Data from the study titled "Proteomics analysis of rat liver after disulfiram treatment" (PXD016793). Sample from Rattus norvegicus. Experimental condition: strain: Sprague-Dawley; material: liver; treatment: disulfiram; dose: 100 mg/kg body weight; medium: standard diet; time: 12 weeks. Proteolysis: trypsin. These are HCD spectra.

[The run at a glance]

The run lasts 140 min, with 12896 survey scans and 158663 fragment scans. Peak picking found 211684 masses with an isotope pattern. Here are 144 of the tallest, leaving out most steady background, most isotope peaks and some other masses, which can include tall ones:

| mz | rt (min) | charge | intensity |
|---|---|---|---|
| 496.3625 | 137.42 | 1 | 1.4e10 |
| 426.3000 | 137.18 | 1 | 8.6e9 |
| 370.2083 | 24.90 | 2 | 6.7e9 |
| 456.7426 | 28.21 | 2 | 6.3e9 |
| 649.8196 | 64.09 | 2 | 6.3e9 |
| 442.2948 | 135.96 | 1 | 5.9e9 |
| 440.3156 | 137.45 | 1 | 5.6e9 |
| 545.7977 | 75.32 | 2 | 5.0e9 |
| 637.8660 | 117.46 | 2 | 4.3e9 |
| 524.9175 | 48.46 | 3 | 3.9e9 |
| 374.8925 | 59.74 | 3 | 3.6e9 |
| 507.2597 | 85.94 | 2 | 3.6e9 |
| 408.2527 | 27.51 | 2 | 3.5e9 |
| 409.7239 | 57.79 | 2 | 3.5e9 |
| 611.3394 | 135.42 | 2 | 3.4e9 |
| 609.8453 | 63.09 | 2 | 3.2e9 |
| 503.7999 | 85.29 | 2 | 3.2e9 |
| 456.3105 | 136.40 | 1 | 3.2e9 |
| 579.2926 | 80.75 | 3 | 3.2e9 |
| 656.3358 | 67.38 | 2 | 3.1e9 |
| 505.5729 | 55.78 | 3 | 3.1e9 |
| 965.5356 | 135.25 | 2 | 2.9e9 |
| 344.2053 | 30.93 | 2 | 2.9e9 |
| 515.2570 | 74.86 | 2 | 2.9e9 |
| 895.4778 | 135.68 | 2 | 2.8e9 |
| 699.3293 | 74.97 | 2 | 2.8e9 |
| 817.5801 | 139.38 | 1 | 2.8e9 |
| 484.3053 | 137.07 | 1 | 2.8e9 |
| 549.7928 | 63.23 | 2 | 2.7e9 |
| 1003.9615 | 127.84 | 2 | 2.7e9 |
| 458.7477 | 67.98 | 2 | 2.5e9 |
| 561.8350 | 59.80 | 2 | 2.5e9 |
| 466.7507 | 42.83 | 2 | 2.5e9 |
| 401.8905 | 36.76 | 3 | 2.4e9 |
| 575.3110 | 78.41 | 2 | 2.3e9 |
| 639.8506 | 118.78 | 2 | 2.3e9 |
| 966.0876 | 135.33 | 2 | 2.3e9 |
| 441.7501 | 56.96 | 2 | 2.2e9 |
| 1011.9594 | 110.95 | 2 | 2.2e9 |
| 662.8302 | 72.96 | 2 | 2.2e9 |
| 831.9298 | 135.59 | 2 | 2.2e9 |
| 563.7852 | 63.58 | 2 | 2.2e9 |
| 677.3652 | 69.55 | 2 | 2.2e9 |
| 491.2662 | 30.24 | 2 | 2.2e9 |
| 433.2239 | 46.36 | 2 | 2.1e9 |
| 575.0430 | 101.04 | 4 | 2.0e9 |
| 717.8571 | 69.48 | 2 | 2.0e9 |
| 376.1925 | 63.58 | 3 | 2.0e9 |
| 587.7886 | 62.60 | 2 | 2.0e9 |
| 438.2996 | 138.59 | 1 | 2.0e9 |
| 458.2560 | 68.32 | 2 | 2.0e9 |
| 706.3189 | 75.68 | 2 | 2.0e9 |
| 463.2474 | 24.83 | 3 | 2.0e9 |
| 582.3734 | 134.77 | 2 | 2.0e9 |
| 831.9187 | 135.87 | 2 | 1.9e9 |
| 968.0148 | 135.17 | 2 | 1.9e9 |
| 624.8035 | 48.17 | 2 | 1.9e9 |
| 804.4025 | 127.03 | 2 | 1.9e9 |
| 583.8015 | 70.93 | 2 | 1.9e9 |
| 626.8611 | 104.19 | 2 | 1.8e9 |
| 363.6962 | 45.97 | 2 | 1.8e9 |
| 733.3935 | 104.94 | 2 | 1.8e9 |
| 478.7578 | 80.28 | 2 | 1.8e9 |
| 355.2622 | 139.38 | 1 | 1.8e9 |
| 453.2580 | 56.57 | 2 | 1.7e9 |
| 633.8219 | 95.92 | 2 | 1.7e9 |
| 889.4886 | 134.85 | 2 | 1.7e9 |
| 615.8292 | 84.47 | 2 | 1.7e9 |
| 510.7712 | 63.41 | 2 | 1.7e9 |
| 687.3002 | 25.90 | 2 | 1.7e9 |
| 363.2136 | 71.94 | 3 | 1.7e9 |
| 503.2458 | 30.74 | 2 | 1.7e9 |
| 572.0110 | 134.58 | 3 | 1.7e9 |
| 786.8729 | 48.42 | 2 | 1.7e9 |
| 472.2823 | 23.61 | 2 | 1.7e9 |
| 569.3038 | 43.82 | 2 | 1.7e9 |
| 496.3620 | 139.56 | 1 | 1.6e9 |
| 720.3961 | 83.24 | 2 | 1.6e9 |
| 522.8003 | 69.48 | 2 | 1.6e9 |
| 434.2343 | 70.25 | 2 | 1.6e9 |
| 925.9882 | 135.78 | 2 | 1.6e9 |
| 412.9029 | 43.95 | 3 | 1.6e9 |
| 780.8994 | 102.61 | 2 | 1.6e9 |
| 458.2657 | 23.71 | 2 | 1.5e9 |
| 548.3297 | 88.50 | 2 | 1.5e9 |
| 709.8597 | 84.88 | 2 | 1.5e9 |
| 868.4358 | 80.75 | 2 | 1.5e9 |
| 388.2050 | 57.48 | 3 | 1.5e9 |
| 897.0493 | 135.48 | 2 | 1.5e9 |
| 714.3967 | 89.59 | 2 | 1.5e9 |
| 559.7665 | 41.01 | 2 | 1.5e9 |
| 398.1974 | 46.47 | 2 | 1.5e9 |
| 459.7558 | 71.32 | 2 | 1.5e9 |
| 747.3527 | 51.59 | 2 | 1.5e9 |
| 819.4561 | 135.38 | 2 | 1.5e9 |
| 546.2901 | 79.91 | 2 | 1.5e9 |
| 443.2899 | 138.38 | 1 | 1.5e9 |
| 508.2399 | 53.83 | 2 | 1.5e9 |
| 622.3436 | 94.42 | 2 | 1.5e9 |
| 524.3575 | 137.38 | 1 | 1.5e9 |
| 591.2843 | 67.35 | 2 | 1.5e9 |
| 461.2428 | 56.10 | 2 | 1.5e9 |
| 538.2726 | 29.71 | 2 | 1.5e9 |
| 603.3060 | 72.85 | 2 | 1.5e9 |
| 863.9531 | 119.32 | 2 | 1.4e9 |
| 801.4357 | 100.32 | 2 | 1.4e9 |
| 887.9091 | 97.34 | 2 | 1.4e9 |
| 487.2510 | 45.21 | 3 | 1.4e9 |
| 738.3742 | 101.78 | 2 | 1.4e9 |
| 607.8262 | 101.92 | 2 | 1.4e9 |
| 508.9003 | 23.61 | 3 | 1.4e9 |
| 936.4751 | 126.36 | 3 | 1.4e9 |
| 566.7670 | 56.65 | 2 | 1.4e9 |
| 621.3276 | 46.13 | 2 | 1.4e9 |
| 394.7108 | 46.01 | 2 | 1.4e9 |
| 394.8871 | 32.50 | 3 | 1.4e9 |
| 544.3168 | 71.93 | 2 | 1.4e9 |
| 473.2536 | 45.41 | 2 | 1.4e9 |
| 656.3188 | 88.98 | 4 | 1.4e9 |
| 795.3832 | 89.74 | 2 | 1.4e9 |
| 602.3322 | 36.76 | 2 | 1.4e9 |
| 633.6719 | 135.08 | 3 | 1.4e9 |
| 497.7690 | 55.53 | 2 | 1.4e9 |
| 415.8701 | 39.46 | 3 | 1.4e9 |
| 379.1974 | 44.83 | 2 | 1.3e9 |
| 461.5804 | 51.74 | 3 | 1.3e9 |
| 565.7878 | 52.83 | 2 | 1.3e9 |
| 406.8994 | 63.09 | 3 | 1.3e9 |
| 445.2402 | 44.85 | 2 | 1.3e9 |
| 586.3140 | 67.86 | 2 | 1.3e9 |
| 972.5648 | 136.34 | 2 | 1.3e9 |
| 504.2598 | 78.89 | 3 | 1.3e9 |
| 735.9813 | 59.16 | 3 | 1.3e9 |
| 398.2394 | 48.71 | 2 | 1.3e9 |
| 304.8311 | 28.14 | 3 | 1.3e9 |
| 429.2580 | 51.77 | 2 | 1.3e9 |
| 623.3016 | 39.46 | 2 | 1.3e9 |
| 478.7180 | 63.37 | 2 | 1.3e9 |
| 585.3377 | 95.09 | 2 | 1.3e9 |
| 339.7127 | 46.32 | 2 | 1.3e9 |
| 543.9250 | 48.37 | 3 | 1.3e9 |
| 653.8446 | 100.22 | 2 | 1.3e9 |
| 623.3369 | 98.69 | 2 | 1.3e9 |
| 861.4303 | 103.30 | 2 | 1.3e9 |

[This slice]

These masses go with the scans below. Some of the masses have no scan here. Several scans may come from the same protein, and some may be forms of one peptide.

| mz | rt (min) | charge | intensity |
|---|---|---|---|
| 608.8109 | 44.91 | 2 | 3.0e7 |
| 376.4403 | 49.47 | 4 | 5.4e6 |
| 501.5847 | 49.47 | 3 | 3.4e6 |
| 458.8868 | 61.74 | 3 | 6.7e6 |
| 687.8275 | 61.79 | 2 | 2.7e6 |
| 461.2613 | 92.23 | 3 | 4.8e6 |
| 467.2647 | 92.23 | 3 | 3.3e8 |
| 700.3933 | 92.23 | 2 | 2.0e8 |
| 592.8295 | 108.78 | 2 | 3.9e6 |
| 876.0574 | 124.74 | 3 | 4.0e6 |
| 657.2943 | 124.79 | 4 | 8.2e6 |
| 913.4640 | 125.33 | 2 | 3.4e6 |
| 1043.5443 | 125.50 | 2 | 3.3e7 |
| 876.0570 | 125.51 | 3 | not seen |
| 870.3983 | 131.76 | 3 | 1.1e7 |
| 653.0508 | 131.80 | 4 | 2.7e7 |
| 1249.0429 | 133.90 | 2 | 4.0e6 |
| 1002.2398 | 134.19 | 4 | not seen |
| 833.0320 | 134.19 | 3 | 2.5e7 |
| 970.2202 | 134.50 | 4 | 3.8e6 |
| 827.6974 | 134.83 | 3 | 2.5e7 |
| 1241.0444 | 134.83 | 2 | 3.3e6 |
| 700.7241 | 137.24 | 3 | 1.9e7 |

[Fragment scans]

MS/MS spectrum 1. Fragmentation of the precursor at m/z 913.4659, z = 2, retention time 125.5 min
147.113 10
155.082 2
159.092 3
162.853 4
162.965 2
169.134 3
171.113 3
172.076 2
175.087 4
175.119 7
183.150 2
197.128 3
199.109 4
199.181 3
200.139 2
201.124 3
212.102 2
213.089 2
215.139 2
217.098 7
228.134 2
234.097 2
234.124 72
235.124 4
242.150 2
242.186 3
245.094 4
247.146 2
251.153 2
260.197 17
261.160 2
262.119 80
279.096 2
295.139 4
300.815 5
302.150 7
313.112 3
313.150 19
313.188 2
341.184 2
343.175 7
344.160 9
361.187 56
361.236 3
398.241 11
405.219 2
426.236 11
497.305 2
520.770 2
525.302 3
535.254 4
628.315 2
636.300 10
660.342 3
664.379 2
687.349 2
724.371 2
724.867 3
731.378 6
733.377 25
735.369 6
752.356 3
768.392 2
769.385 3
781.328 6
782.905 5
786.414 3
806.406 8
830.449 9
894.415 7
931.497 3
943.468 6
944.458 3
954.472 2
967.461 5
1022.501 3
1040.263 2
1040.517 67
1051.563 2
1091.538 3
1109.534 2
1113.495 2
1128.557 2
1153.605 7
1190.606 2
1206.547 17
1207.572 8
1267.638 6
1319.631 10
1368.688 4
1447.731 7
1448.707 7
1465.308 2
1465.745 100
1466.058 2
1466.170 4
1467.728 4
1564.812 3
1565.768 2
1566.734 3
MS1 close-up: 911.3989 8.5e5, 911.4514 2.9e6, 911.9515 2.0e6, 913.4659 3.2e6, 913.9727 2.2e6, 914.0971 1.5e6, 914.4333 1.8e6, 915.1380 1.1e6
Fragment matches:
* 1465.745 = y13+
* 262.119 = b2+
* 234.124 = a2+
* 1040.517 = y9+
* 361.187 = b3+
* 733.377 = y13++
* 313.150 = int. PTN
* 260.197 = y2+
* 426.236 = int. PTNL
* 636.300 = y5+
* 147.113 = y1+
* 344.160 = b3-NH3+
* 806.406 = y7+
* 1448.707 = y13-NH3+
* 1153.605 = y10+
* 343.175 = b3-H2O+
* 1447.731 = y13-H2O+
* 735.369 = y6+
* 943.468 = y8+
* 1267.638 = y11+
* 782.905 = y14++
* 295.139 = int. PTN-H2O
* 535.254 = y4+
* 245.094 = b2-NH3+
* 1368.688 = y12+
* 199.109 = int. PT
* 197.128 = int. VP
* 769.385 = b7-NH3+
* 242.186 = y2-H2O+
* 201.124 = int. VT
* 1566.734 = b14+
* 724.867 = y13-NH3++
* 171.113 = int. AV
* 786.414 = b7+
* 660.342 = int. PTNLPH
* 169.134 = int. VP-CO
* 1564.812 = y14+
* 1022.501 = y9-H2O+
* 228.134 = int. NL
* 724.371 = y13-H2O++
* 200.139 = int. NL-CO
* 247.146 = int. FV
First choice: NFVPTNLPHAVTC(cam)DIK
Estimated probability: 99%

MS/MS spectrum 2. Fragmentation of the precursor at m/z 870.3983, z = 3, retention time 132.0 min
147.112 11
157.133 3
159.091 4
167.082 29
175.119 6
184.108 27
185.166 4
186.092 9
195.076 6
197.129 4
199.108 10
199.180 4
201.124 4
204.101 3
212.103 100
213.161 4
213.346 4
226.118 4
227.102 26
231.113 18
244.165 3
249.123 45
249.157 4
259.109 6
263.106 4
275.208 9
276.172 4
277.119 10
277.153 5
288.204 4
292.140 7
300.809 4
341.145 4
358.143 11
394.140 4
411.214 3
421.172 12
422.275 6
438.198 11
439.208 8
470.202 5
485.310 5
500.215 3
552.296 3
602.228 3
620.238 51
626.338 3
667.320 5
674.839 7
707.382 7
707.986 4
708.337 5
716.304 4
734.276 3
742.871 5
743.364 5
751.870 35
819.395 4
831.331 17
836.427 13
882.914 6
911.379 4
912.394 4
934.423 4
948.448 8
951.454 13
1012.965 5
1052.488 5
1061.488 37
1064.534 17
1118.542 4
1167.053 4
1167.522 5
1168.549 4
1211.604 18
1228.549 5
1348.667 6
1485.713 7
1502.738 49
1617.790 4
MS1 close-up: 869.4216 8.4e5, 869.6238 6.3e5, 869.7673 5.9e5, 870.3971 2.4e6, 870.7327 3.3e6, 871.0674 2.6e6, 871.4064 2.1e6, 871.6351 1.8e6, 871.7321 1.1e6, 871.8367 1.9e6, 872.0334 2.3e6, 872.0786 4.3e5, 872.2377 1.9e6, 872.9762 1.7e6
Fragment matches:
* 212.103 = int. PN
* 620.238 = int. PEMFD
* 1502.738 = y13+
* 249.123 = a2+
* 1061.488 = y18++
* 751.870 = y13++
* 184.108 = int. PN-CO
* 227.102 = int. PE
* 1211.604 = y10+
* 1064.534 = y9+
* 836.427 = y7+
* 951.454 = y8+
* 358.143 = int. PEM
* 147.112 = y1+
* 438.198 = int. PNPE
* 199.108 = int. PE-CO
* 277.119 = b2+
* 275.208 = y2+
* 439.208 = int. PGHF
* 948.448 = y16++
* 1485.713 = y13-NH3+
* 292.140 = int. PGH
* 674.839 = y11++
* 707.382 = y6+
* 882.914 = y15++
* 259.109 = b2-H2O+
* 422.275 = y3+
* 1348.667 = y11+
* 667.320 = int. PGHFLD
* 1012.965 = y17++
* 1052.488 = y18-H2O++
* 743.364 = y13-NH3++
* 470.202 = b4-H2O+
* 742.871 = y13-H2O++
* 276.172 = int. FK
* 1167.053 = y20++
* 341.145 = int. NPE
* 394.140 = int. MFD
* 716.304 = int. PNPEMF
* 819.395 = y7-NH3+
* 934.423 = y8-NH3+
* 552.296 = int. PGHFL
First choice: EFPNPEMFDPGHFLDENGNFKK
Estimated probability: 99%

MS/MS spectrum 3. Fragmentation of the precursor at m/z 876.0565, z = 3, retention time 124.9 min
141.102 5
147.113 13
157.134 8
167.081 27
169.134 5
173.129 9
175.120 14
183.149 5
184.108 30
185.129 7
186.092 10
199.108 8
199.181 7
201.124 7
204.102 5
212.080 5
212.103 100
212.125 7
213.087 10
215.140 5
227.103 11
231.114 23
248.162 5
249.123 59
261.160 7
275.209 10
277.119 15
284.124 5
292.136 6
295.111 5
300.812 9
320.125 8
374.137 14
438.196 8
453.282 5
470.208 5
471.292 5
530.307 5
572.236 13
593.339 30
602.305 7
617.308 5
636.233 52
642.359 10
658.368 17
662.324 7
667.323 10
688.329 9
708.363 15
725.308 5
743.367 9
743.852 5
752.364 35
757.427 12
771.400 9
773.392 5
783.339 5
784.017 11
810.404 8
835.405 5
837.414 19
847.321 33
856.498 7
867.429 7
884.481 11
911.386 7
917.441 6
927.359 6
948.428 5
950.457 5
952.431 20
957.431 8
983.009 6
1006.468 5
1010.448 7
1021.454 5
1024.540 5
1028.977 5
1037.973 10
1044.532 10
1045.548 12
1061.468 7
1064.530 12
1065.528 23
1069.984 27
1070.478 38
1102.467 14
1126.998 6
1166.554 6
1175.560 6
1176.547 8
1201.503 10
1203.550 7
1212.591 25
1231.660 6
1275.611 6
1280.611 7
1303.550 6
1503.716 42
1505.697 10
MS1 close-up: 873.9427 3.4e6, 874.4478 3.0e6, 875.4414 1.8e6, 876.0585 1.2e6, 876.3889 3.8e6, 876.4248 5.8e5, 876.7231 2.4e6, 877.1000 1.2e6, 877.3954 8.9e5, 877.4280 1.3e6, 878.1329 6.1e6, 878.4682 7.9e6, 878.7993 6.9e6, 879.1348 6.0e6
Relative to scan 2, the neutral mass is about 16.97 Da heavier. The peaks in common include that scan's b2+, y1+ and y2+. Shifted by that mass, divided by the ion's charge: that scan's y17++ to 1021.454, y18++ to 1069.984.
Fragment matches:
* 249.123 = a2+
* 636.233 = int. PEM(ox)FD
* 1503.716 = y13+
* 1070.478 = y18++ iso1
* 752.364 = y13++
* 593.339 = y5+
* 1069.984 = y18++
* 1212.591 = y10+
* 1065.528 = y9+
* 952.431 = y8+
* 837.414 = y7+
* 708.363 = y6+
* 277.119 = b2+
* 374.137 = int. PEM(ox)
* 147.113 = y1+
* 784.017 = y20+++
* 667.323 = int. PGHFLD
* 1037.973 = y18-CH4SO++
* 275.209 = y2+
* 743.367 = y13-H2O++
* 438.196 = int. PNPE
* 1061.468 = y18-NH3++
* 1126.998 = y19++
* 1021.454 = y17++
* 948.428 = y16-NH3++
* 743.852 = y13-NH3++
* 470.208 = b4-H2O+
First choice: EFPNPEM(ox)FDPGHFLDEN(deam)GNFKK
Estimated probability: 98%

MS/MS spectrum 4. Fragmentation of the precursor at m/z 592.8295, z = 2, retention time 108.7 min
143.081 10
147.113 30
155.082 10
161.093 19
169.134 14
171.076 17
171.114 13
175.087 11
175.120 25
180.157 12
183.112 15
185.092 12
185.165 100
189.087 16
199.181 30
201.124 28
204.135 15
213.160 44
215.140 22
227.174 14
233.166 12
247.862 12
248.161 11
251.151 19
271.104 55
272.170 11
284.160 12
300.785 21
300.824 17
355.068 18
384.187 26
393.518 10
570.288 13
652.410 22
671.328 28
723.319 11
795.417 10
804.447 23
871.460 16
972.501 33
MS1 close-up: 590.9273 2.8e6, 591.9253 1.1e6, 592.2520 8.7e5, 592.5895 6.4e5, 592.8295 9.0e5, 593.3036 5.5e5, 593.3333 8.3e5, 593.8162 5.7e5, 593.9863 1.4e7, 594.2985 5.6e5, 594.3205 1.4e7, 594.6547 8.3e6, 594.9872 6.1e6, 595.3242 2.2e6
Fragment matches:
* 185.165 = a2+
* 271.104 = y2+
* 213.160 = b2+
* 972.501 = y9+
* 671.328 = y6+
* 384.187 = y3+
* 871.460 = y8+
* 570.288 = y5+
First choice: VLTSLTSVLHD
Estimated probability: 99%

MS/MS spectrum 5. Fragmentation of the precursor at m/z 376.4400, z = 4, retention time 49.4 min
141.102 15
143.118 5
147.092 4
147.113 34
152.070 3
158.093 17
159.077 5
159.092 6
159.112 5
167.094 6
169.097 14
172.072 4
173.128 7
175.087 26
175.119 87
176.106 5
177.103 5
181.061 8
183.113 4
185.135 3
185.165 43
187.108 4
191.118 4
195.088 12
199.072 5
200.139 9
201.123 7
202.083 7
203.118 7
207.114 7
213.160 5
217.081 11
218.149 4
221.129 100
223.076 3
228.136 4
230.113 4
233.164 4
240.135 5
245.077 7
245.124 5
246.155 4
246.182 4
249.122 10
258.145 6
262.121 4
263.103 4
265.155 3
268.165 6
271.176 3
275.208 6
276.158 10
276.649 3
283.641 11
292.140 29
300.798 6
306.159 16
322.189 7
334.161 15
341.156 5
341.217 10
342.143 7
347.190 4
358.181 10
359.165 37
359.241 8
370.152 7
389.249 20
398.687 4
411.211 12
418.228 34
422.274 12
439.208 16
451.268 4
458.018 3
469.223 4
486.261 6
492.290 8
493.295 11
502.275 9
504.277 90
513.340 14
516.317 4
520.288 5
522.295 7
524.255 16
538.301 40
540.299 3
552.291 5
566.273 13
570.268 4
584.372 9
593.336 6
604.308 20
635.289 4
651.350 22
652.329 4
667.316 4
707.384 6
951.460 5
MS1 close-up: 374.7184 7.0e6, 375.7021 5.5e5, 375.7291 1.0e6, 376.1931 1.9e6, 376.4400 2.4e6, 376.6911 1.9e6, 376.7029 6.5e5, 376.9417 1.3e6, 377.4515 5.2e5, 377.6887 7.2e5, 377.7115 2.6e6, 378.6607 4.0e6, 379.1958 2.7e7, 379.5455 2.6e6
Relative to scan 2, the neutral mass is about 1106.44 Da lighter. Shared peaks include scan 2's y1+, y2+, y3+, y6+ and y8+.
Fragment matches:
* 147.113 = y1+
* 292.140 = b3+
* 524.255 = y9-NH3++
* 439.208 = b4+
* 334.161 = b6++
* 422.274 = y3+
* 411.211 = a4+
* 275.208 = y2+
* 593.336 = y5+
* 707.384 = y6+
* 552.291 = b5+
* 951.460 = y8+
* 667.316 = b6+
* 398.687 = b7++
* 276.649 = b5++
First choice: PGHFLDENGNFKK
Estimated probability: 90%

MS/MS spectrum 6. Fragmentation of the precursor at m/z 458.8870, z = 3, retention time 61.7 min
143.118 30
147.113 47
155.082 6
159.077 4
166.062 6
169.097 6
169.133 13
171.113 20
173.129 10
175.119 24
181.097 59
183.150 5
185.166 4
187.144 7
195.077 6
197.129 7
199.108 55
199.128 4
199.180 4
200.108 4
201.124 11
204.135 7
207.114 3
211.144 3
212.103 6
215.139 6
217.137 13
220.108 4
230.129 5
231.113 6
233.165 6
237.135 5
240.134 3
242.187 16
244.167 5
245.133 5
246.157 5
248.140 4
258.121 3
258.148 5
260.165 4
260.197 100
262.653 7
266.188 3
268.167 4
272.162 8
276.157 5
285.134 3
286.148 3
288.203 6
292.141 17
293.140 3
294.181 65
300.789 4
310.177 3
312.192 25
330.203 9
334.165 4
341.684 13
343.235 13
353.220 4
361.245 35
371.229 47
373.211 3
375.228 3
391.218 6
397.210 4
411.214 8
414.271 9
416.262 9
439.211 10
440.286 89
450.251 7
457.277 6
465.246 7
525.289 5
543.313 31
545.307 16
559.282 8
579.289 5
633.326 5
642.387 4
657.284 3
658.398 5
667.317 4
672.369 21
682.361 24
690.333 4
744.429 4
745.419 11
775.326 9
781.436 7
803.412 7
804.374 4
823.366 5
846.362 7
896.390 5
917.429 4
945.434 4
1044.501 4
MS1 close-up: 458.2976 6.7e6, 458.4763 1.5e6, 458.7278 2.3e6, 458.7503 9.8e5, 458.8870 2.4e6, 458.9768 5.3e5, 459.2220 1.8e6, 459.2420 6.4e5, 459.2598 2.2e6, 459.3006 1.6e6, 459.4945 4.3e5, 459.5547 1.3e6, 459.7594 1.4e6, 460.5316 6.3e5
Relative to scan 5, this peptide measures about 128.09 Da lighter. Shared peaks include scan 5's b3+, b4+, b6+, b6++ and y1+. Moved by the same mass: scan 5's y3+ to 294.181 (y2+ here), y5+ to 465.246 (y4+ here), y6+ to 579.289 (y5+ here), y8+ to 823.366 (y7+ here).
Fragment matches:
* 294.181 = y2+
* 147.113 = y1+
* 292.141 = b3+
* 439.211 = b4+
* 411.214 = a4+
* 465.246 = y4+
* 155.082 = b2+
* 579.289 = y5+
* 823.366 = y7+
* 334.165 = b6++
* 667.317 = b6+
* 220.108 = b4++
First choice: PGHFLDENGNFK
Estimated probability: 90%

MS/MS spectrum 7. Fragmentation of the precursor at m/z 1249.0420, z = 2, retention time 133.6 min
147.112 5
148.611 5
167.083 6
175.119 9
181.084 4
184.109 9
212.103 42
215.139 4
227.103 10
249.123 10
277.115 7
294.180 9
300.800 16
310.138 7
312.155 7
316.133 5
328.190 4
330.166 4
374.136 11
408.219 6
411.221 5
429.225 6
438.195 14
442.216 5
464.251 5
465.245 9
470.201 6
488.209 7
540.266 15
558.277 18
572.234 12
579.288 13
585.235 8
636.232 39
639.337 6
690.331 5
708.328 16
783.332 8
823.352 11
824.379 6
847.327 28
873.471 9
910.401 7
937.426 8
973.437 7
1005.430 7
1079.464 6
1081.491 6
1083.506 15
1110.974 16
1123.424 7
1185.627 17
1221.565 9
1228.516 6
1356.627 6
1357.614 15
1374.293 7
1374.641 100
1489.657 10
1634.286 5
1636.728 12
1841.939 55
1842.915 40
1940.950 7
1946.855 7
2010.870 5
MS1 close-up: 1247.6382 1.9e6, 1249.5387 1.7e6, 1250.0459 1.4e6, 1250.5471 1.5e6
Compared with scan 2, this peptide measures about 112.10 Da lighter. The peaks in common include that scan's b2+ and y1+. Moved by the same mass, divided by the ion's charge: that scan's y18++ to 1005.430 (y17++ here).
Fragment matches:
* 1374.641 = y12+
* 636.232 = int. PEM(ox)FD
* 1110.974 = y19++
* 708.328 = y6+
* 1083.506 = y9+
* 1357.614 = y12-NH3+
* 438.195 = int. PNPE
* 579.288 = y5+
* 1636.728 = y14+
* 374.136 = int. PEM(ox)
* 823.352 = y7+
* 249.123 = a2+
* 1489.657 = y13+
* 294.180 = y2+
* 465.245 = y4+
* 1123.424 = b9+
* 1005.430 = y17++
* 277.115 = b2+
* 488.209 = b4+
* 973.437 = y17-CH4SO++
* 1356.627 = y12-H2O+
* 470.201 = b4-H2O+
* 408.219 = y3+
* 147.112 = y1+
* 690.331 = y6-H2O+
First choice: EFPNPEM(ox)FDPGHFLDENGNFK
Estimated probability: 99%

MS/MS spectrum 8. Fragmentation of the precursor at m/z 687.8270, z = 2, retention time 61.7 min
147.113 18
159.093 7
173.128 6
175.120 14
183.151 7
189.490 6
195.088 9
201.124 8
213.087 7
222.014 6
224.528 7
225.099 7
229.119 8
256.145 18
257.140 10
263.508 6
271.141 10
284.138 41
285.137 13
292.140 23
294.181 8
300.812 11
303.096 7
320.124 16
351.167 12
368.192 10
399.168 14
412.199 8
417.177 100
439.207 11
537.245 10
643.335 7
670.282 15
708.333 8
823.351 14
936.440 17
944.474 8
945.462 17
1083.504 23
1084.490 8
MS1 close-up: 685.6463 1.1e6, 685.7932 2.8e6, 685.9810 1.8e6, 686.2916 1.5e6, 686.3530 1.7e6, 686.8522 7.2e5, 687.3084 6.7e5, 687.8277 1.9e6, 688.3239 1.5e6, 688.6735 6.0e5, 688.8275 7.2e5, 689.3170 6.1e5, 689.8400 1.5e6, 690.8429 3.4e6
The same neutral mass as scan 6, in a different charge state and at about the same time. Recurring here: scan 6's b3+, b4+, y1+, y2+ and y7+.
Fragment matches:
* 1083.504 = y9+
* 292.140 = b3+
* 147.113 = y1+
* 936.440 = y8+
* 823.351 = y7+
* 439.207 = b4+
* 708.333 = y6+
* 294.181 = y2+
First choice: PGHFLDENGNFK
Estimated probability: 99%

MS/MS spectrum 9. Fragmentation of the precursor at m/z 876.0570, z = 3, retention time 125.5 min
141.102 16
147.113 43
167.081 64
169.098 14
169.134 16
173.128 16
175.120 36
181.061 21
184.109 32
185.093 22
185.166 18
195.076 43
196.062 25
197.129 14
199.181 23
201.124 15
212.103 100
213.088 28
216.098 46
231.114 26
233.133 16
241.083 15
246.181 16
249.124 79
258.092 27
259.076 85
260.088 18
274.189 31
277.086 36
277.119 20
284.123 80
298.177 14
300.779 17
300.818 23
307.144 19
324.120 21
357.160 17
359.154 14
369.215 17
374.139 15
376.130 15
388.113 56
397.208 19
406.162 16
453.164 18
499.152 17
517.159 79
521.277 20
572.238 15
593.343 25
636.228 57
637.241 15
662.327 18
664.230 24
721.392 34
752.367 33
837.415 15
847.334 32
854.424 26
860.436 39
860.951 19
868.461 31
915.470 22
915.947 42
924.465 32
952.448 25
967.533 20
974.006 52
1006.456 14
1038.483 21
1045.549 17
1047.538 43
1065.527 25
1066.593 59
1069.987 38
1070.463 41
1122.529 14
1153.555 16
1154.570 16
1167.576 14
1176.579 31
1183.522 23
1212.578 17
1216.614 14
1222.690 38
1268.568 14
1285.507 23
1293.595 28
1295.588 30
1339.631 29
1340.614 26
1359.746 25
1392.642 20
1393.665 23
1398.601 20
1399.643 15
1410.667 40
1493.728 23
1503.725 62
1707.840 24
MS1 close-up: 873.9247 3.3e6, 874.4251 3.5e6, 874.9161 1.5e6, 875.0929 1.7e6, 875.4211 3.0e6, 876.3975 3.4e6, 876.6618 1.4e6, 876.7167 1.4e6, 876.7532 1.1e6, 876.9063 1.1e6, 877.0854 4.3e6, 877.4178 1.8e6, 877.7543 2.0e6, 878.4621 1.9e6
Same precursor as scan 3. Shared peaks include that scan's y5+, y7+, y8+, y9+, y10+, y13+, y13++ and y18++.
Fragment matches:
* 249.124 = a2+
* 1503.725 = y13+
* 147.113 = y1+
* 1069.987 = y18++
* 752.367 = y13++
* 1065.527 = y9+
* 952.448 = y8+
* 593.343 = y5+
* 277.119 = b2+
* 1212.578 = y10+
* 837.415 = y7+
First choice: EFPNPEM(ox)FDPGHFLDEN(deam)GNFKK
Estimated probability: 80%

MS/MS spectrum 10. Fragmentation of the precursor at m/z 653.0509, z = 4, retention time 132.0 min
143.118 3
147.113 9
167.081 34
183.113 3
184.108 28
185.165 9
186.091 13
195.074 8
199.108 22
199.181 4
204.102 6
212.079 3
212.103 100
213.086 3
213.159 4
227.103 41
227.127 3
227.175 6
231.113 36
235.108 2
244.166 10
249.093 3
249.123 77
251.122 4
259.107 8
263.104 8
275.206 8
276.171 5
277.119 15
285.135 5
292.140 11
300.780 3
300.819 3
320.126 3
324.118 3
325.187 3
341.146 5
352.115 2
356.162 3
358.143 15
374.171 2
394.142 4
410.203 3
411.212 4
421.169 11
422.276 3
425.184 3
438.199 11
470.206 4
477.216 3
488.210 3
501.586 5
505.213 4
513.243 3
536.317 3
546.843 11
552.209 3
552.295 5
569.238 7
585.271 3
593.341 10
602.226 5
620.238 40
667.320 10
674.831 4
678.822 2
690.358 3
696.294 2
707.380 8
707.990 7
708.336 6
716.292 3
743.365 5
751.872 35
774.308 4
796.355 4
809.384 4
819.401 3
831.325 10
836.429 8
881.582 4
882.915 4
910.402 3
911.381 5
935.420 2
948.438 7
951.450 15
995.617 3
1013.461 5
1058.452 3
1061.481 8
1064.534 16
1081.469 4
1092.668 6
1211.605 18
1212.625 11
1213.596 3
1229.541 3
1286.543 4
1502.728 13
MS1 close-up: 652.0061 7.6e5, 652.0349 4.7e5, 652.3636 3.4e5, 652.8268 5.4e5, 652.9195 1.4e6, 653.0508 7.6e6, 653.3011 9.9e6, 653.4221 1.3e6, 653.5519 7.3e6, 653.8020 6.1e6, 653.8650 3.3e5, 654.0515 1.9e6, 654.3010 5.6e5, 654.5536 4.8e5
The same neutral mass as scan 2, in a different charge state and at about the same time. Shared peaks include that scan's y9+, y10+, y11++, y13+, y13++, y15++, y16++ and y18++.
Fragment matches:
* 249.123 = a2+
* 620.238 = int. PEMFD
* 751.872 = y13++
* 1211.605 = y10+
* 1064.534 = y9+
* 951.450 = y8+
* 358.143 = int. PEM
* 277.119 = b2+
* 1502.728 = y13+
* 438.199 = int. PNPE
* 292.140 = int. PGH
* 667.320 = int. PGHFLD
* 593.341 = y5+
* 147.113 = y1+
* 707.380 = y6+
* 275.206 = y2+
* 259.107 = b2-H2O+
* 1061.481 = y18++
* 836.429 = y7+
* 569.238 = int. PNPEM
* 948.438 = y16++
* 707.990 = y18+++
* 552.295 = int. PGHFL
* 743.365 = y13-NH3++
* 501.586 = y13+++
* 341.146 = int. NPE
* 394.142 = int. MFD
* 470.206 = b4-H2O+
* 809.384 = y14++
* 882.915 = y15++
* 674.831 = y11++
* 505.213 = int. PEMF
* 488.210 = b4+
* 422.276 = y3+
* 585.271 = b5+
* 410.203 = y7-NH3++
* 536.317 = y4+
* 690.358 = y6-NH3+
* 513.243 = int. HFLD
* 356.162 = b3-H2O+
* 819.401 = y7-NH3+
* 374.171 = b3+
* 696.294 = b6-H2O+
First choice: EFPNPEMFDPGHFLDENGNFKK
Estimated probability: 99%

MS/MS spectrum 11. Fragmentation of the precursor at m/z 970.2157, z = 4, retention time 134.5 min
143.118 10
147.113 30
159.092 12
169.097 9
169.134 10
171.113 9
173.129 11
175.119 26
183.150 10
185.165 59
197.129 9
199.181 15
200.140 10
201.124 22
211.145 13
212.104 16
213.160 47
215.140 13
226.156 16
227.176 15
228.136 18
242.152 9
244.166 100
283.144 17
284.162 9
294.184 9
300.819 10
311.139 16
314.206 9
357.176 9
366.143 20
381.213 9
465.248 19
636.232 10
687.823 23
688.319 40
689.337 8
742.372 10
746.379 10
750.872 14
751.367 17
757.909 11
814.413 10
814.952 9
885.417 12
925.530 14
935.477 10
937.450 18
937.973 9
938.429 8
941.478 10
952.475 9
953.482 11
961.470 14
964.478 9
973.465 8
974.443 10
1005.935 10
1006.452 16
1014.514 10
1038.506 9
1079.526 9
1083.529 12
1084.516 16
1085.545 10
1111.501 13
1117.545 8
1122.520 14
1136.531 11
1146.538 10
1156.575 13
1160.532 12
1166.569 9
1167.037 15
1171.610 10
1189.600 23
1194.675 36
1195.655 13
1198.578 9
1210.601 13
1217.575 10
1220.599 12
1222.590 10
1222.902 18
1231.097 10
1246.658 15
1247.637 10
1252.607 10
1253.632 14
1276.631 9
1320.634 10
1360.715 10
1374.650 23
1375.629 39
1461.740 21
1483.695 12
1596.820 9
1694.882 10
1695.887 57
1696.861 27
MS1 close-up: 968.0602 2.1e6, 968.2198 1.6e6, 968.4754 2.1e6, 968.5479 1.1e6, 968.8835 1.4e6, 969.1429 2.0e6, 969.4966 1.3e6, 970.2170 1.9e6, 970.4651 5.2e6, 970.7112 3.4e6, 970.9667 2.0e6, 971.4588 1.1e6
Against scan 7, this peptide measures about 1380.76 Da heavier. Recurring here: that scan's y1+, y2+, y4+, y9+ and y12+.
Fragment matches:
* 185.165 = a2+
* 213.160 = b2+
* 147.113 = y1+
* 1374.650 = y12+
* 687.823 = y12++
* 465.248 = y4+
* 1083.529 = y9+
* 1252.607 = b22++
* 1222.590 = y32+++
* 1320.634 = b24-H2O++
* 294.184 = y2+
* 314.206 = b3+
First choice: VLTSLTSVLHDSKEFPNPEM(ox)FDPGHFLDENGNFK
Estimated probability: 60%

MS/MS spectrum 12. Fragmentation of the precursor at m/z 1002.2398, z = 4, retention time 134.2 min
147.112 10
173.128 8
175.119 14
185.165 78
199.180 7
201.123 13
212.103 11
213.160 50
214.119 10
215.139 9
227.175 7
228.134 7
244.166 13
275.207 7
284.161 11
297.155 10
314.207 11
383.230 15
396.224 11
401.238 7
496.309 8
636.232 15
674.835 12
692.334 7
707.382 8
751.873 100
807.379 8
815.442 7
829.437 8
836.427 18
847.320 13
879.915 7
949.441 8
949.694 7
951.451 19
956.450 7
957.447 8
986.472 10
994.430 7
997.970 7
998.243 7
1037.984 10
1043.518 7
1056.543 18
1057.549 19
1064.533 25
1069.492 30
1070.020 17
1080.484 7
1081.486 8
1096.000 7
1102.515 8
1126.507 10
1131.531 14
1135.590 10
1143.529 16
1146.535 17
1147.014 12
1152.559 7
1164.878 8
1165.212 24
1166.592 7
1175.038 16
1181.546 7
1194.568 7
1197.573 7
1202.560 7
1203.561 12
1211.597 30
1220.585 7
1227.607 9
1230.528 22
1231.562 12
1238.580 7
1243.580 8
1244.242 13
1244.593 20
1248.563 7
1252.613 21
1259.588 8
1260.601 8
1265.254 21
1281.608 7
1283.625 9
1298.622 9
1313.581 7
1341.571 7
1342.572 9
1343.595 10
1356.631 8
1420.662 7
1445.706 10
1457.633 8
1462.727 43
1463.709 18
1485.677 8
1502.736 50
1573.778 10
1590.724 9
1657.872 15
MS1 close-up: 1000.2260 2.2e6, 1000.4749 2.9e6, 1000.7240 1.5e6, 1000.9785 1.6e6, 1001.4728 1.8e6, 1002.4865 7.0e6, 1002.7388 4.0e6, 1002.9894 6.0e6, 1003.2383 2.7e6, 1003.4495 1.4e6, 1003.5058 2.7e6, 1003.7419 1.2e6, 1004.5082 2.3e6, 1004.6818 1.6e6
Against scan 10, this peptide measures about 1396.76 Da heavier. The peaks in common include that scan's y6+, y7+, y8+, y9+, y10+, y11++, y13+ and y13++.
Fragment matches:
* 751.873 = y13++
* 185.165 = a2+
* 1502.736 = y13+
* 213.160 = b2+
* 1211.597 = y10+
* 1069.492 = y18++
* 1064.533 = y9+
* 1165.212 = y30+++ iso1
* 1265.254 = y33+++
* 1252.613 = b22++
* 1244.593 = b33+++
* 951.451 = y8+
* 836.427 = y7+
* 1175.038 = y20++
* 636.232 = int. PEM(ox)FD
* 383.230 = b4-H2O+
* 1657.872 = b15+
* 201.123 = int. SL
* 1231.562 = y32+++
* 674.835 = y11++
* 314.207 = b3+
* 212.103 = int. PN
* 147.112 = y1+
* 1126.507 = y19++
* 215.139 = int. LT
* 173.128 = int. SL-CO
* 496.309 = b5-H2O+
* 1243.580 = b22-H2O++
* 1164.878 = y30+++
* 829.437 = b15++
* 707.382 = y6+
* 1420.662 = y24++
* 1202.560 = y31+++
* 997.970 = precursor-NH3++++
* 956.450 = y16++
* 275.207 = y2+
* 1248.563 = y21++
* 401.238 = b4+
* 1194.568 = y10-NH3+
First choice: VLTSLTSVLHDSKEFPNPEM(ox)FDPGHFLDENGNFKK
Estimated probability: 99%

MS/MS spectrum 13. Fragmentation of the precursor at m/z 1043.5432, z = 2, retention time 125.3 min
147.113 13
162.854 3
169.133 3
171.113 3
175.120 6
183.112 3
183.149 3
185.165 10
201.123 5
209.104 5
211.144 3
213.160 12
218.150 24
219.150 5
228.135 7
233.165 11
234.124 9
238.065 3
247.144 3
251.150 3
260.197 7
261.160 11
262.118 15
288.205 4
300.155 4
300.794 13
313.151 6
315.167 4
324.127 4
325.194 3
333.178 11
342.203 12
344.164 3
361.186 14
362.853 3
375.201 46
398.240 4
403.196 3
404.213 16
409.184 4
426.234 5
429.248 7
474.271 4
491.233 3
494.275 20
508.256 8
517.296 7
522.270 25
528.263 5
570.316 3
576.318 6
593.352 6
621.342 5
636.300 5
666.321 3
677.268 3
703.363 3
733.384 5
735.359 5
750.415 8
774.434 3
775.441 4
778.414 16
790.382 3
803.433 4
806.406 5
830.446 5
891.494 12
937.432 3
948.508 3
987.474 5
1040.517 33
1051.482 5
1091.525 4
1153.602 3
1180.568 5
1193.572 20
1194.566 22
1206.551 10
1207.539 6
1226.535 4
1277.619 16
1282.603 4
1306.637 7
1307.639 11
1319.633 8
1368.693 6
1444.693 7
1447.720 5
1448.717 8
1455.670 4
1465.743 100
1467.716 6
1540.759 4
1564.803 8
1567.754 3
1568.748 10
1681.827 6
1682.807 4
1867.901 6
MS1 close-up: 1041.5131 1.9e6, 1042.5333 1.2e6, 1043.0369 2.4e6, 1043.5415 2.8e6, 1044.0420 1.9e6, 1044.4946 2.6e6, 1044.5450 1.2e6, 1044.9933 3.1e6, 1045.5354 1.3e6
Relative to scan 1, this peptide measures about 260.15 Da heavier. Recurring here: scan 1's y2+, y5+, y7+, y9+, y10+, y12+, y13+ and y14+. Shifted by that mass: scan 1's b2+ to 522.270 (b4+ here), b3+ to 621.342 (b5+ here).
Fragment matches:
* 1465.743 = y13+
* 375.201 = b3+
* 1040.517 = y9+
* 522.270 = b4+
* 494.275 = a4+
* 361.186 = int. NFV
* 147.113 = y1+
* 233.165 = a2+
* 261.160 = b2+
* 1448.717 = y13-NH3+
* 1564.803 = y14+
* 260.197 = y2+
* 1368.693 = y12+
* 313.151 = int. PTN
* 636.300 = y5+
* 806.406 = y7+
* 621.342 = b5+
* 426.234 = int. PTNL
* 474.271 = int. INFV
* 1153.602 = y10+
First choice: FINFVPTNLPHAVTC(cam)DIK
Estimated probability: 99%

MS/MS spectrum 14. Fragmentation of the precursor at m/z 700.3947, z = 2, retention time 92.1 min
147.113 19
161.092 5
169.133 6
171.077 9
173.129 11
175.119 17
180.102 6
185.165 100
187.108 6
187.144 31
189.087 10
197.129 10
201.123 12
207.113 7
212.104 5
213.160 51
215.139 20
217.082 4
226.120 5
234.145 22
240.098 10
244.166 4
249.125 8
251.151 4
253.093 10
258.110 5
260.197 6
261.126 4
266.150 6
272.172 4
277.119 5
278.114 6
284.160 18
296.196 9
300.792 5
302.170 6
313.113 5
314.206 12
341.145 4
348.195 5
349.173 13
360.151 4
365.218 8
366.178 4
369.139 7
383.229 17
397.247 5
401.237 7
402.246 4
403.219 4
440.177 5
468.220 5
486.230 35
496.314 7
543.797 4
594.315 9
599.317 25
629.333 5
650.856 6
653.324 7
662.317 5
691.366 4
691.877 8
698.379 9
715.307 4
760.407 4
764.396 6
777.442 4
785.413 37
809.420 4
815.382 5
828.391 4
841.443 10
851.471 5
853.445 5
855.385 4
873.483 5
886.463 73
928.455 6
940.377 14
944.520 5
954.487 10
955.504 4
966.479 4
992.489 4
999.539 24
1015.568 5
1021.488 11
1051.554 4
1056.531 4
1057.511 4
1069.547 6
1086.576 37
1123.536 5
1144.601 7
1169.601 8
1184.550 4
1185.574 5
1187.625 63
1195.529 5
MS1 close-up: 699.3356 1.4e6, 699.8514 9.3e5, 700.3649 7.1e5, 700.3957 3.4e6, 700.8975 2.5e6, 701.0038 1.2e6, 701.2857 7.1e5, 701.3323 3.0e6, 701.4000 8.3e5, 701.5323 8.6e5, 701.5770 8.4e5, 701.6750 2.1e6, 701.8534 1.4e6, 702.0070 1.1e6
Compared with scan 4, this peptide measures about 215.13 Da heavier. Recurring here: that scan's b2+. Shifted by that mass: that scan's y2+ to 486.230 (y4+ here), y3+ to 599.317 (y5+ here), y5+ to 785.413 (y7+ here), y6+ to 886.463 (y8+ here), y8+ to 1086.576 (y10+ here).
Fragment matches:
* 185.165 = a2+
* 886.463 = y8+
* 1187.625 = y11+
* 213.160 = b2+
* 1086.576 = y10+
* 785.413 = y7+
* 486.230 = y4+
* 187.144 = int. LT-CO
* 599.317 = y5+
* 999.539 = y9+
* 234.145 = y2+
* 215.139 = int. LT
* 147.113 = y1+
* 284.160 = int. LTS-H2O
* 383.229 = b4-H2O+
* 349.173 = y3+
* 314.206 = b3+
* 201.123 = int. SL
* 173.129 = int. SL-CO
* 197.129 = int. LT-H2O
* 189.087 = int. TS
* 253.093 = int. HD
* 171.077 = int. TS-H2O
* 594.315 = y11++
* 698.379 = y6+
* 296.196 = b3-H2O+
* 691.877 = precursor-NH3++
* 1169.601 = y11-H2O+
* 401.237 = b4+
* 496.314 = b5-H2O+
* 1069.547 = y10-NH3+
* 302.170 = int. LTS
* 650.856 = y12++
* 187.108 = int. SV
* 468.220 = y4-H2O+
* 161.092 = int. TS-CO
* 251.151 = int. LH
* 366.178 = int. LHD
* 543.797 = y10++
* 403.219 = int. TSLT
First choice: VLTSLTSVLHDSK
Estimated probability: 99%

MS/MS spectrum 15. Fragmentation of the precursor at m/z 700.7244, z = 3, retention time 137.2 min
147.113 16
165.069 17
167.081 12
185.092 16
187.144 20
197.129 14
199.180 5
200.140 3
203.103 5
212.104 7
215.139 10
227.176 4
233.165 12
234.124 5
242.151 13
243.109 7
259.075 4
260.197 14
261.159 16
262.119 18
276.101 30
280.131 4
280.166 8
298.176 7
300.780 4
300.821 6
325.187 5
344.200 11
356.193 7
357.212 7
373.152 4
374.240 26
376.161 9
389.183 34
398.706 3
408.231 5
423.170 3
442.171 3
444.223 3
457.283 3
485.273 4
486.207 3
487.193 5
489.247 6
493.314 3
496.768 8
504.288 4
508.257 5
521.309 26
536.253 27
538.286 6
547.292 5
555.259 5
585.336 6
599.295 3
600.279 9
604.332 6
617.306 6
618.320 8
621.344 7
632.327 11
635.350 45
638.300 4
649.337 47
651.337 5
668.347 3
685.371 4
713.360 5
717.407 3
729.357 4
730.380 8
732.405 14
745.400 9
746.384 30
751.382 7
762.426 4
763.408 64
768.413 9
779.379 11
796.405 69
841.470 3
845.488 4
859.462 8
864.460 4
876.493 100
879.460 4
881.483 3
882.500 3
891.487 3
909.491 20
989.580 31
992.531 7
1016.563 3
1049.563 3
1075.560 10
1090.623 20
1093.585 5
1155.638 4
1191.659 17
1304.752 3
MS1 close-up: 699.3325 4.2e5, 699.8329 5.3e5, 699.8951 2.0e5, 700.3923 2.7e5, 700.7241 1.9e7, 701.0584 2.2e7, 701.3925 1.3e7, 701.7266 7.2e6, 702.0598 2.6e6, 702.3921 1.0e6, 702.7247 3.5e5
Fragment matches:
* 876.493 = y7+
* 796.405 = b6+
* 763.408 = y6+
* 649.337 = b5+
* 635.350 = y5+
* 389.183 = b3+
* 989.580 = y8+
* 276.101 = b2+
* 746.384 = y6-NH3+
* 536.253 = b4+
* 521.309 = y4+
* 374.240 = y3+
* 1090.623 = y9+
* 187.144 = int. LT-CO
* 909.491 = b7+
* 262.119 = int. NF
* 261.159 = y4++
* 147.113 = y1+
* 185.092 = int. TT-H2O
* 260.197 = y2+
* 197.129 = int. LT-H2O
* 732.405 = b6-CH4SO+
* 242.151 = int. QL
* 779.379 = b6-NH3+
* 215.139 = int. LT
* 768.413 = a6+
* 376.161 = int. NFN
* 618.320 = y5-NH3+
* 859.462 = y7-NH3+
* 992.531 = b8-H2O+
* 357.212 = y3-NH3+
* 243.109 = int. QN
* 356.193 = int. LQN
* 621.344 = a5+
* 212.104 = b2-CH4SO+
* 489.247 = int. NFNL
* 585.336 = b5-CH4SO+
* 408.231 = int. FLF
* 203.103 = int. TT
* 199.180 = int. IL-CO
* 508.257 = a4+
* 325.187 = b3-CH4SO+
* 234.124 = int. NF-CO
* 259.075 = b2-NH3+
* 845.488 = b7-CH4SO+
* 227.176 = int. IL
* 1304.752 = y11+
* 891.487 = b7-H2O+
* 717.407 = y12-H2O++
First choice: M(ox)QLFLFLTTILQNFNLK
Estimated probability: 99%

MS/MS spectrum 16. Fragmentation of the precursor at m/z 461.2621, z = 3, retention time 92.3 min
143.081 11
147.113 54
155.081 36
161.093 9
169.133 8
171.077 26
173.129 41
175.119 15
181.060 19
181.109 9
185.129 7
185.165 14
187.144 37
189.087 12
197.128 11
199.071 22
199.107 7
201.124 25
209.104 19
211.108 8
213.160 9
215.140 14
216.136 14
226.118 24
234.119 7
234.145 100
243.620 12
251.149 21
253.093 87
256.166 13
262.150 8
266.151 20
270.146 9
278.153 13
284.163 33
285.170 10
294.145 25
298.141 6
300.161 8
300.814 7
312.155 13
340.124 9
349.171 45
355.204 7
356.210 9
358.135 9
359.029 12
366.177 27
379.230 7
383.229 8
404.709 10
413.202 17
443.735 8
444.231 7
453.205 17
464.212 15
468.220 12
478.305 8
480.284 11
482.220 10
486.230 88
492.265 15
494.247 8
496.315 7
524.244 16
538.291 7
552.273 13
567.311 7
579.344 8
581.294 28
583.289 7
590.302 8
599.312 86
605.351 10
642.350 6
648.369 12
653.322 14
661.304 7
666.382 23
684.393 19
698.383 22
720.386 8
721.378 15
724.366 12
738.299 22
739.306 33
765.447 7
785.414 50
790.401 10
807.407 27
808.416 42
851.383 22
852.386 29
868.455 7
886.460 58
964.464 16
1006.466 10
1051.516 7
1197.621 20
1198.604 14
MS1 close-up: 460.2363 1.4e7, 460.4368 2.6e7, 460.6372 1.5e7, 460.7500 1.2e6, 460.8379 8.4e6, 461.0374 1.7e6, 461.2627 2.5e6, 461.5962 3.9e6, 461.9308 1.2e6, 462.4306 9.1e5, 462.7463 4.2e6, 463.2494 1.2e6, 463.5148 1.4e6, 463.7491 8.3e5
Fragment matches:
* 234.145 = y2+
* 486.230 = y4+
* 599.312 = y5+
* 886.460 = y8+
* 147.113 = y1+
* 785.414 = y7+
* 349.171 = y3+
* 366.177 = int. LHD
* 666.382 = b7-H2O+
* 698.383 = y6+
* 684.393 = b7+
* 453.205 = int. LHDS
* 185.165 = a2+
* 216.136 = y2-H2O+
* 468.220 = y4-H2O+
* 243.620 = y4++
* 340.124 = int. HDS
* 213.160 = b2+
* 443.735 = y8++
* 300.161 = y5++
* 478.305 = b5-H2O+
* 383.229 = b4+
* 579.344 = b6-H2O+
* 765.447 = b8-H2O+
* 496.315 = b5+
* 868.455 = y8-H2O+
First choice: VLT(-h2o)SLTSVLHDSK
Estimated probability: 50%
Competing matches: VLTS(-h2o)LTSVLHDSK (prob. 40%)

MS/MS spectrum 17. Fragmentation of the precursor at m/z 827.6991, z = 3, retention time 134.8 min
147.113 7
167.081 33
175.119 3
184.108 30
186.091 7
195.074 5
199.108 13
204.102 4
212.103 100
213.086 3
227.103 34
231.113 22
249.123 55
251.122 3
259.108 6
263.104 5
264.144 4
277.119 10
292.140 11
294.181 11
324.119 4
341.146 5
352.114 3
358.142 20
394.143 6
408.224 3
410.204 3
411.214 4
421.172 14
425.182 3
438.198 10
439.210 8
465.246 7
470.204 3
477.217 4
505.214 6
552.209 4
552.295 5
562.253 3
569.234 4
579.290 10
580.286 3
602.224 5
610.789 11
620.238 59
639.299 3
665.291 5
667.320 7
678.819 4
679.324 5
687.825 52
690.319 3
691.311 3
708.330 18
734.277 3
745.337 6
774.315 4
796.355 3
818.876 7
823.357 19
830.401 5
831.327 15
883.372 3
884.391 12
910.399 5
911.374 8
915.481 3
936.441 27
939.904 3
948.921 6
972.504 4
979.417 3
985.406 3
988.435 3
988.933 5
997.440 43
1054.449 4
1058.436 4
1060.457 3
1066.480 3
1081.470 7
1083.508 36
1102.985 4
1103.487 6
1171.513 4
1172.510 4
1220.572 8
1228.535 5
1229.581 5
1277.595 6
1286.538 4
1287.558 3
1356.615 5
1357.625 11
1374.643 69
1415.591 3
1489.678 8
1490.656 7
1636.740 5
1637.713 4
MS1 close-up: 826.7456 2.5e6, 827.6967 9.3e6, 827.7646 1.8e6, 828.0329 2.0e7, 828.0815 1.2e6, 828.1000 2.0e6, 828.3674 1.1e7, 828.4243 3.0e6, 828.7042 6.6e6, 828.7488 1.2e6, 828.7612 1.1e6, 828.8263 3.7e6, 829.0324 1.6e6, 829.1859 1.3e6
Compared with scan 7, this peptide measures about 15.99 Da lighter. The peaks in common include scan 7's y4+, y5+, y6+, y7+, y9+, y12+, y13+ and y14+. Shifted by that mass, divided by the ion's charge: that scan's y17++ to 997.440, y19++ to 1102.985.
Fragment matches:
* 212.103 = int. PN
* 1374.643 = y12+
* 620.238 = int. PEMFD
* 249.123 = a2+
* 687.825 = y12++
* 997.440 = y17++
* 1083.508 = y9+
* 227.103 = int. PE
* 184.108 = int. PN-CO
* 936.441 = y8+
* 358.142 = int. PEM
* 823.357 = y7+
* 708.330 = y6+
* 199.108 = int. PE-CO
* 884.391 = y15++
* 294.181 = y2+
* 610.789 = y10++
* 292.140 = int. PGH
* 1357.625 = y12-NH3+
* 277.119 = b2+
* 438.198 = int. PNPE
* 579.290 = y5+
* 1220.572 = y10+
* 1489.678 = y13+
* 439.210 = int. PGHF
* 465.246 = y4+
* 667.320 = int. PGHFLD
* 147.113 = y1+
* 818.876 = y14++
* 1277.595 = y11+
* 1103.487 = y19++ iso1
* 948.921 = y16++
* 394.143 = int. MFD
* 745.337 = y13++
* 259.108 = b2-H2O+
* 505.214 = int. PEMF
* 341.146 = int. NPE
* 679.324 = y12-H2O++ iso1
* 988.933 = y17-NH3++
* 1636.740 = y14+
* 552.295 = int. PGHFL
* 263.104 = int. FD
* 678.819 = y12-H2O++
* 569.234 = int. PNPEM
* 1102.985 = y19++
* 408.224 = y3+
* 691.311 = y6-NH3+
* 639.299 = y11++
* 939.904 = y16-H2O++
* 470.204 = b4-H2O+
* 1066.480 = y9-NH3+
* 988.435 = y17-H2O++
* 213.086 = int. DP
* 690.319 = y6-H2O+
First choice: EFPNPEMFDPGHFLDENGNFK
Estimated probability: 99%

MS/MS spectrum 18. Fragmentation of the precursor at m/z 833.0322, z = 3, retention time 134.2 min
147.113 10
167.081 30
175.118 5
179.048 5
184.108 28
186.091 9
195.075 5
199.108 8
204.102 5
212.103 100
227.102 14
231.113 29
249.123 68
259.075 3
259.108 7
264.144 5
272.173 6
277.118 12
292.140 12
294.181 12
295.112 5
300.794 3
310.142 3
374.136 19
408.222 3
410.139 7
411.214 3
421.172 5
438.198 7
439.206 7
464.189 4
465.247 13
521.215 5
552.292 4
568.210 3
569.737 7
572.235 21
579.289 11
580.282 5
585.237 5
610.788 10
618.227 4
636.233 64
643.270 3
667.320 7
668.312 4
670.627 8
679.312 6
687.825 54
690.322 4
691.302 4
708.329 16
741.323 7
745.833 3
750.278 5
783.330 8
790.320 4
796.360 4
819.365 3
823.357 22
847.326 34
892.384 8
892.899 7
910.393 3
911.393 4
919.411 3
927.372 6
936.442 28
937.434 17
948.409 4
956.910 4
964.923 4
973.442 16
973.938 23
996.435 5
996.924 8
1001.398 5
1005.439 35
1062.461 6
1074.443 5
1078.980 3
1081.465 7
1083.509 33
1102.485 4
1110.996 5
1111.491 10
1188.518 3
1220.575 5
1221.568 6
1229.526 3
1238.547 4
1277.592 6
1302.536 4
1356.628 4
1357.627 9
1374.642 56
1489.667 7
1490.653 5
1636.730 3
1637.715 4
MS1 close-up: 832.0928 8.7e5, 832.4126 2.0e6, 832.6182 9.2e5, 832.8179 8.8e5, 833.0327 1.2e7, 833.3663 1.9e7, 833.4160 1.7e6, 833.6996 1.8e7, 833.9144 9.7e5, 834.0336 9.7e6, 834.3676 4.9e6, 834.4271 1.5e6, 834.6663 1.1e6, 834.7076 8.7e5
Same neutral mass as scan 7, in a different charge state. The peaks in common include that scan's y5+, y6+, y7+, y9+, y12+, y13+, y14+ and y17++.
Fragment matches:
* 212.103 = int. PN
* 249.123 = a2+
* 636.233 = int. PEM(ox)FD
* 1374.642 = y12+
* 687.825 = y12++
* 1005.439 = y17++
* 1083.509 = y9+
* 936.442 = y8+
* 184.108 = int. PN-CO
* 973.938 = y17-CH4SO++ iso1
* 823.357 = y7+
* 374.136 = int. PEM(ox)
* 973.442 = y17-CH4SO++
* 708.329 = y6+
* 227.102 = int. PE
* 465.247 = y4+
* 294.181 = y2+
* 277.118 = b2+
* 292.140 = int. PGH
* 579.289 = y5+
* 610.788 = y10++
* 147.113 = y1+
* 1357.627 = y12-NH3+
* 892.384 = y15++
* 199.108 = int. PE-CO
* 996.924 = y17-NH3++
* 439.206 = int. PGHF
* 259.108 = b2-H2O+
* 438.198 = int. PNPE
* 410.139 = int. M(ox)FD
* 667.320 = int. PGHFLD
* 1489.667 = y13+
* 679.312 = y12-NH3++
* 1221.568 = y10+ iso1
* 1062.461 = y18++
* 1277.592 = y11+
* 1220.575 = y10+
* 585.237 = int. PNPEM(ox)
* 996.435 = y17-H2O++
* 295.112 = int. M(ox)F
* 956.910 = y16++
* 691.302 = y6-NH3+
* 1356.628 = y12-H2O+
* 552.292 = int. PGHFL
* 690.322 = y6-H2O+
* 408.222 = y3+
* 1636.730 = y14+
* 919.411 = y8-NH3+
First choice: EFPNPEM(ox)FDPGHFLDENGNFK
Estimated probability: 99%

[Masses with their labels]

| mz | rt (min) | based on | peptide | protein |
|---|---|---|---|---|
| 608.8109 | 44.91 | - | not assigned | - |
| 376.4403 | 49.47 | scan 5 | PGHFLDENGNFKK | Cyp2c7 (or a close relative) |
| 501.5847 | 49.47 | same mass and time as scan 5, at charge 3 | PGHFLDENGNFKK | Cyp2c7 (or a close relative) |
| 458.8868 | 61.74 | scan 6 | PGHFLDENGNFK | Cyp2c7 (or a close relative) |
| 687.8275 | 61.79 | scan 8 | PGHFLDENGNFK | Cyp2c7 (or a close relative) |
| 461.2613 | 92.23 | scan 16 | VLT(-h2o)SLTSVLHDSK (site uncertain) | Cyp2c7 (or a close relative) |
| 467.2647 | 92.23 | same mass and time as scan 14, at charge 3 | VLTSLTSVLHDSK | Cyp2c7 (or a close relative) |
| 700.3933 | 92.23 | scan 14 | VLTSLTSVLHDSK | Cyp2c7 (or a close relative) |
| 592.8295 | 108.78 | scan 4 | VLTSLTSVLHD | Cyp2c7 (or a close relative) |
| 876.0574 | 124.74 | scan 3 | EFPNPEM(ox)FDPGHFLDEN(deam)GNFKK | Cyp2c7 (or a close relative) |
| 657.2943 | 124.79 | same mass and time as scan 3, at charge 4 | EFPNPEM(ox)FDPGHFLDEN(deam)GNFKK | Cyp2c7 (or a close relative) |
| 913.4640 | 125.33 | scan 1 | NFVPTNLPHAVTC(cam)DIK | Cyp2c7 |
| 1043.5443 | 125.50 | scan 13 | FINFVPTNLPHAVTC(cam)DIK | Cyp2c7 |
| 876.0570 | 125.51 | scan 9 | EFPNPEM(ox)FDPGHFLDEN(deam)GNFKK (uncertain) | Cyp2c7 (or a close relative), if the peptide is right |
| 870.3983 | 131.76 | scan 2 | EFPNPEMFDPGHFLDENGNFKK | Cyp2c7 (or a close relative) |
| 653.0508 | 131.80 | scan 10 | EFPNPEMFDPGHFLDENGNFKK | Cyp2c7 (or a close relative) |
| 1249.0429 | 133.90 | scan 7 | EFPNPEM(ox)FDPGHFLDENGNFK | Cyp2c7 (or a close relative) |
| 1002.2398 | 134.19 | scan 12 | VLTSLTSVLHDSKEFPNPEM(ox)FDPGHFLDENGNFKK | Cyp2c7 (or a close relative) |
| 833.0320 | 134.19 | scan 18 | EFPNPEM(ox)FDPGHFLDENGNFK | Cyp2c7 (or a close relative) |
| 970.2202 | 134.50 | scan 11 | VLTSLTSVLHDSKEFPNPEM(ox)FDPGHFLDENGNFK (uncertain) | Cyp2c7 (or a close relative), if the peptide is right |
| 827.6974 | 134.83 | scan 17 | EFPNPEMFDPGHFLDENGNFK | Cyp2c7 (or a close relative) |
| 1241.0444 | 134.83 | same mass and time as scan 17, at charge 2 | EFPNPEMFDPGHFLDENGNFK | Cyp2c7 (or a close relative) |
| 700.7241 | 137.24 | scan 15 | M(ox)QLFLFLTTILQNFNLK | Cyp2c7 |

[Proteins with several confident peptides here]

- Scans 1, 2, 3, 4, 5, 6, 7, 8, 10, 12, 13, 14, 15, 16, 17 and 18: 10 peptides of Cytochrome P450 2C7 (Cyp2c7, P05179). These scans cover residues 358-375, 387-421 and 443-459 of its 490 residues. 7 of the peptides could also come from a close relative. Scans 9 and 11 may belong here too.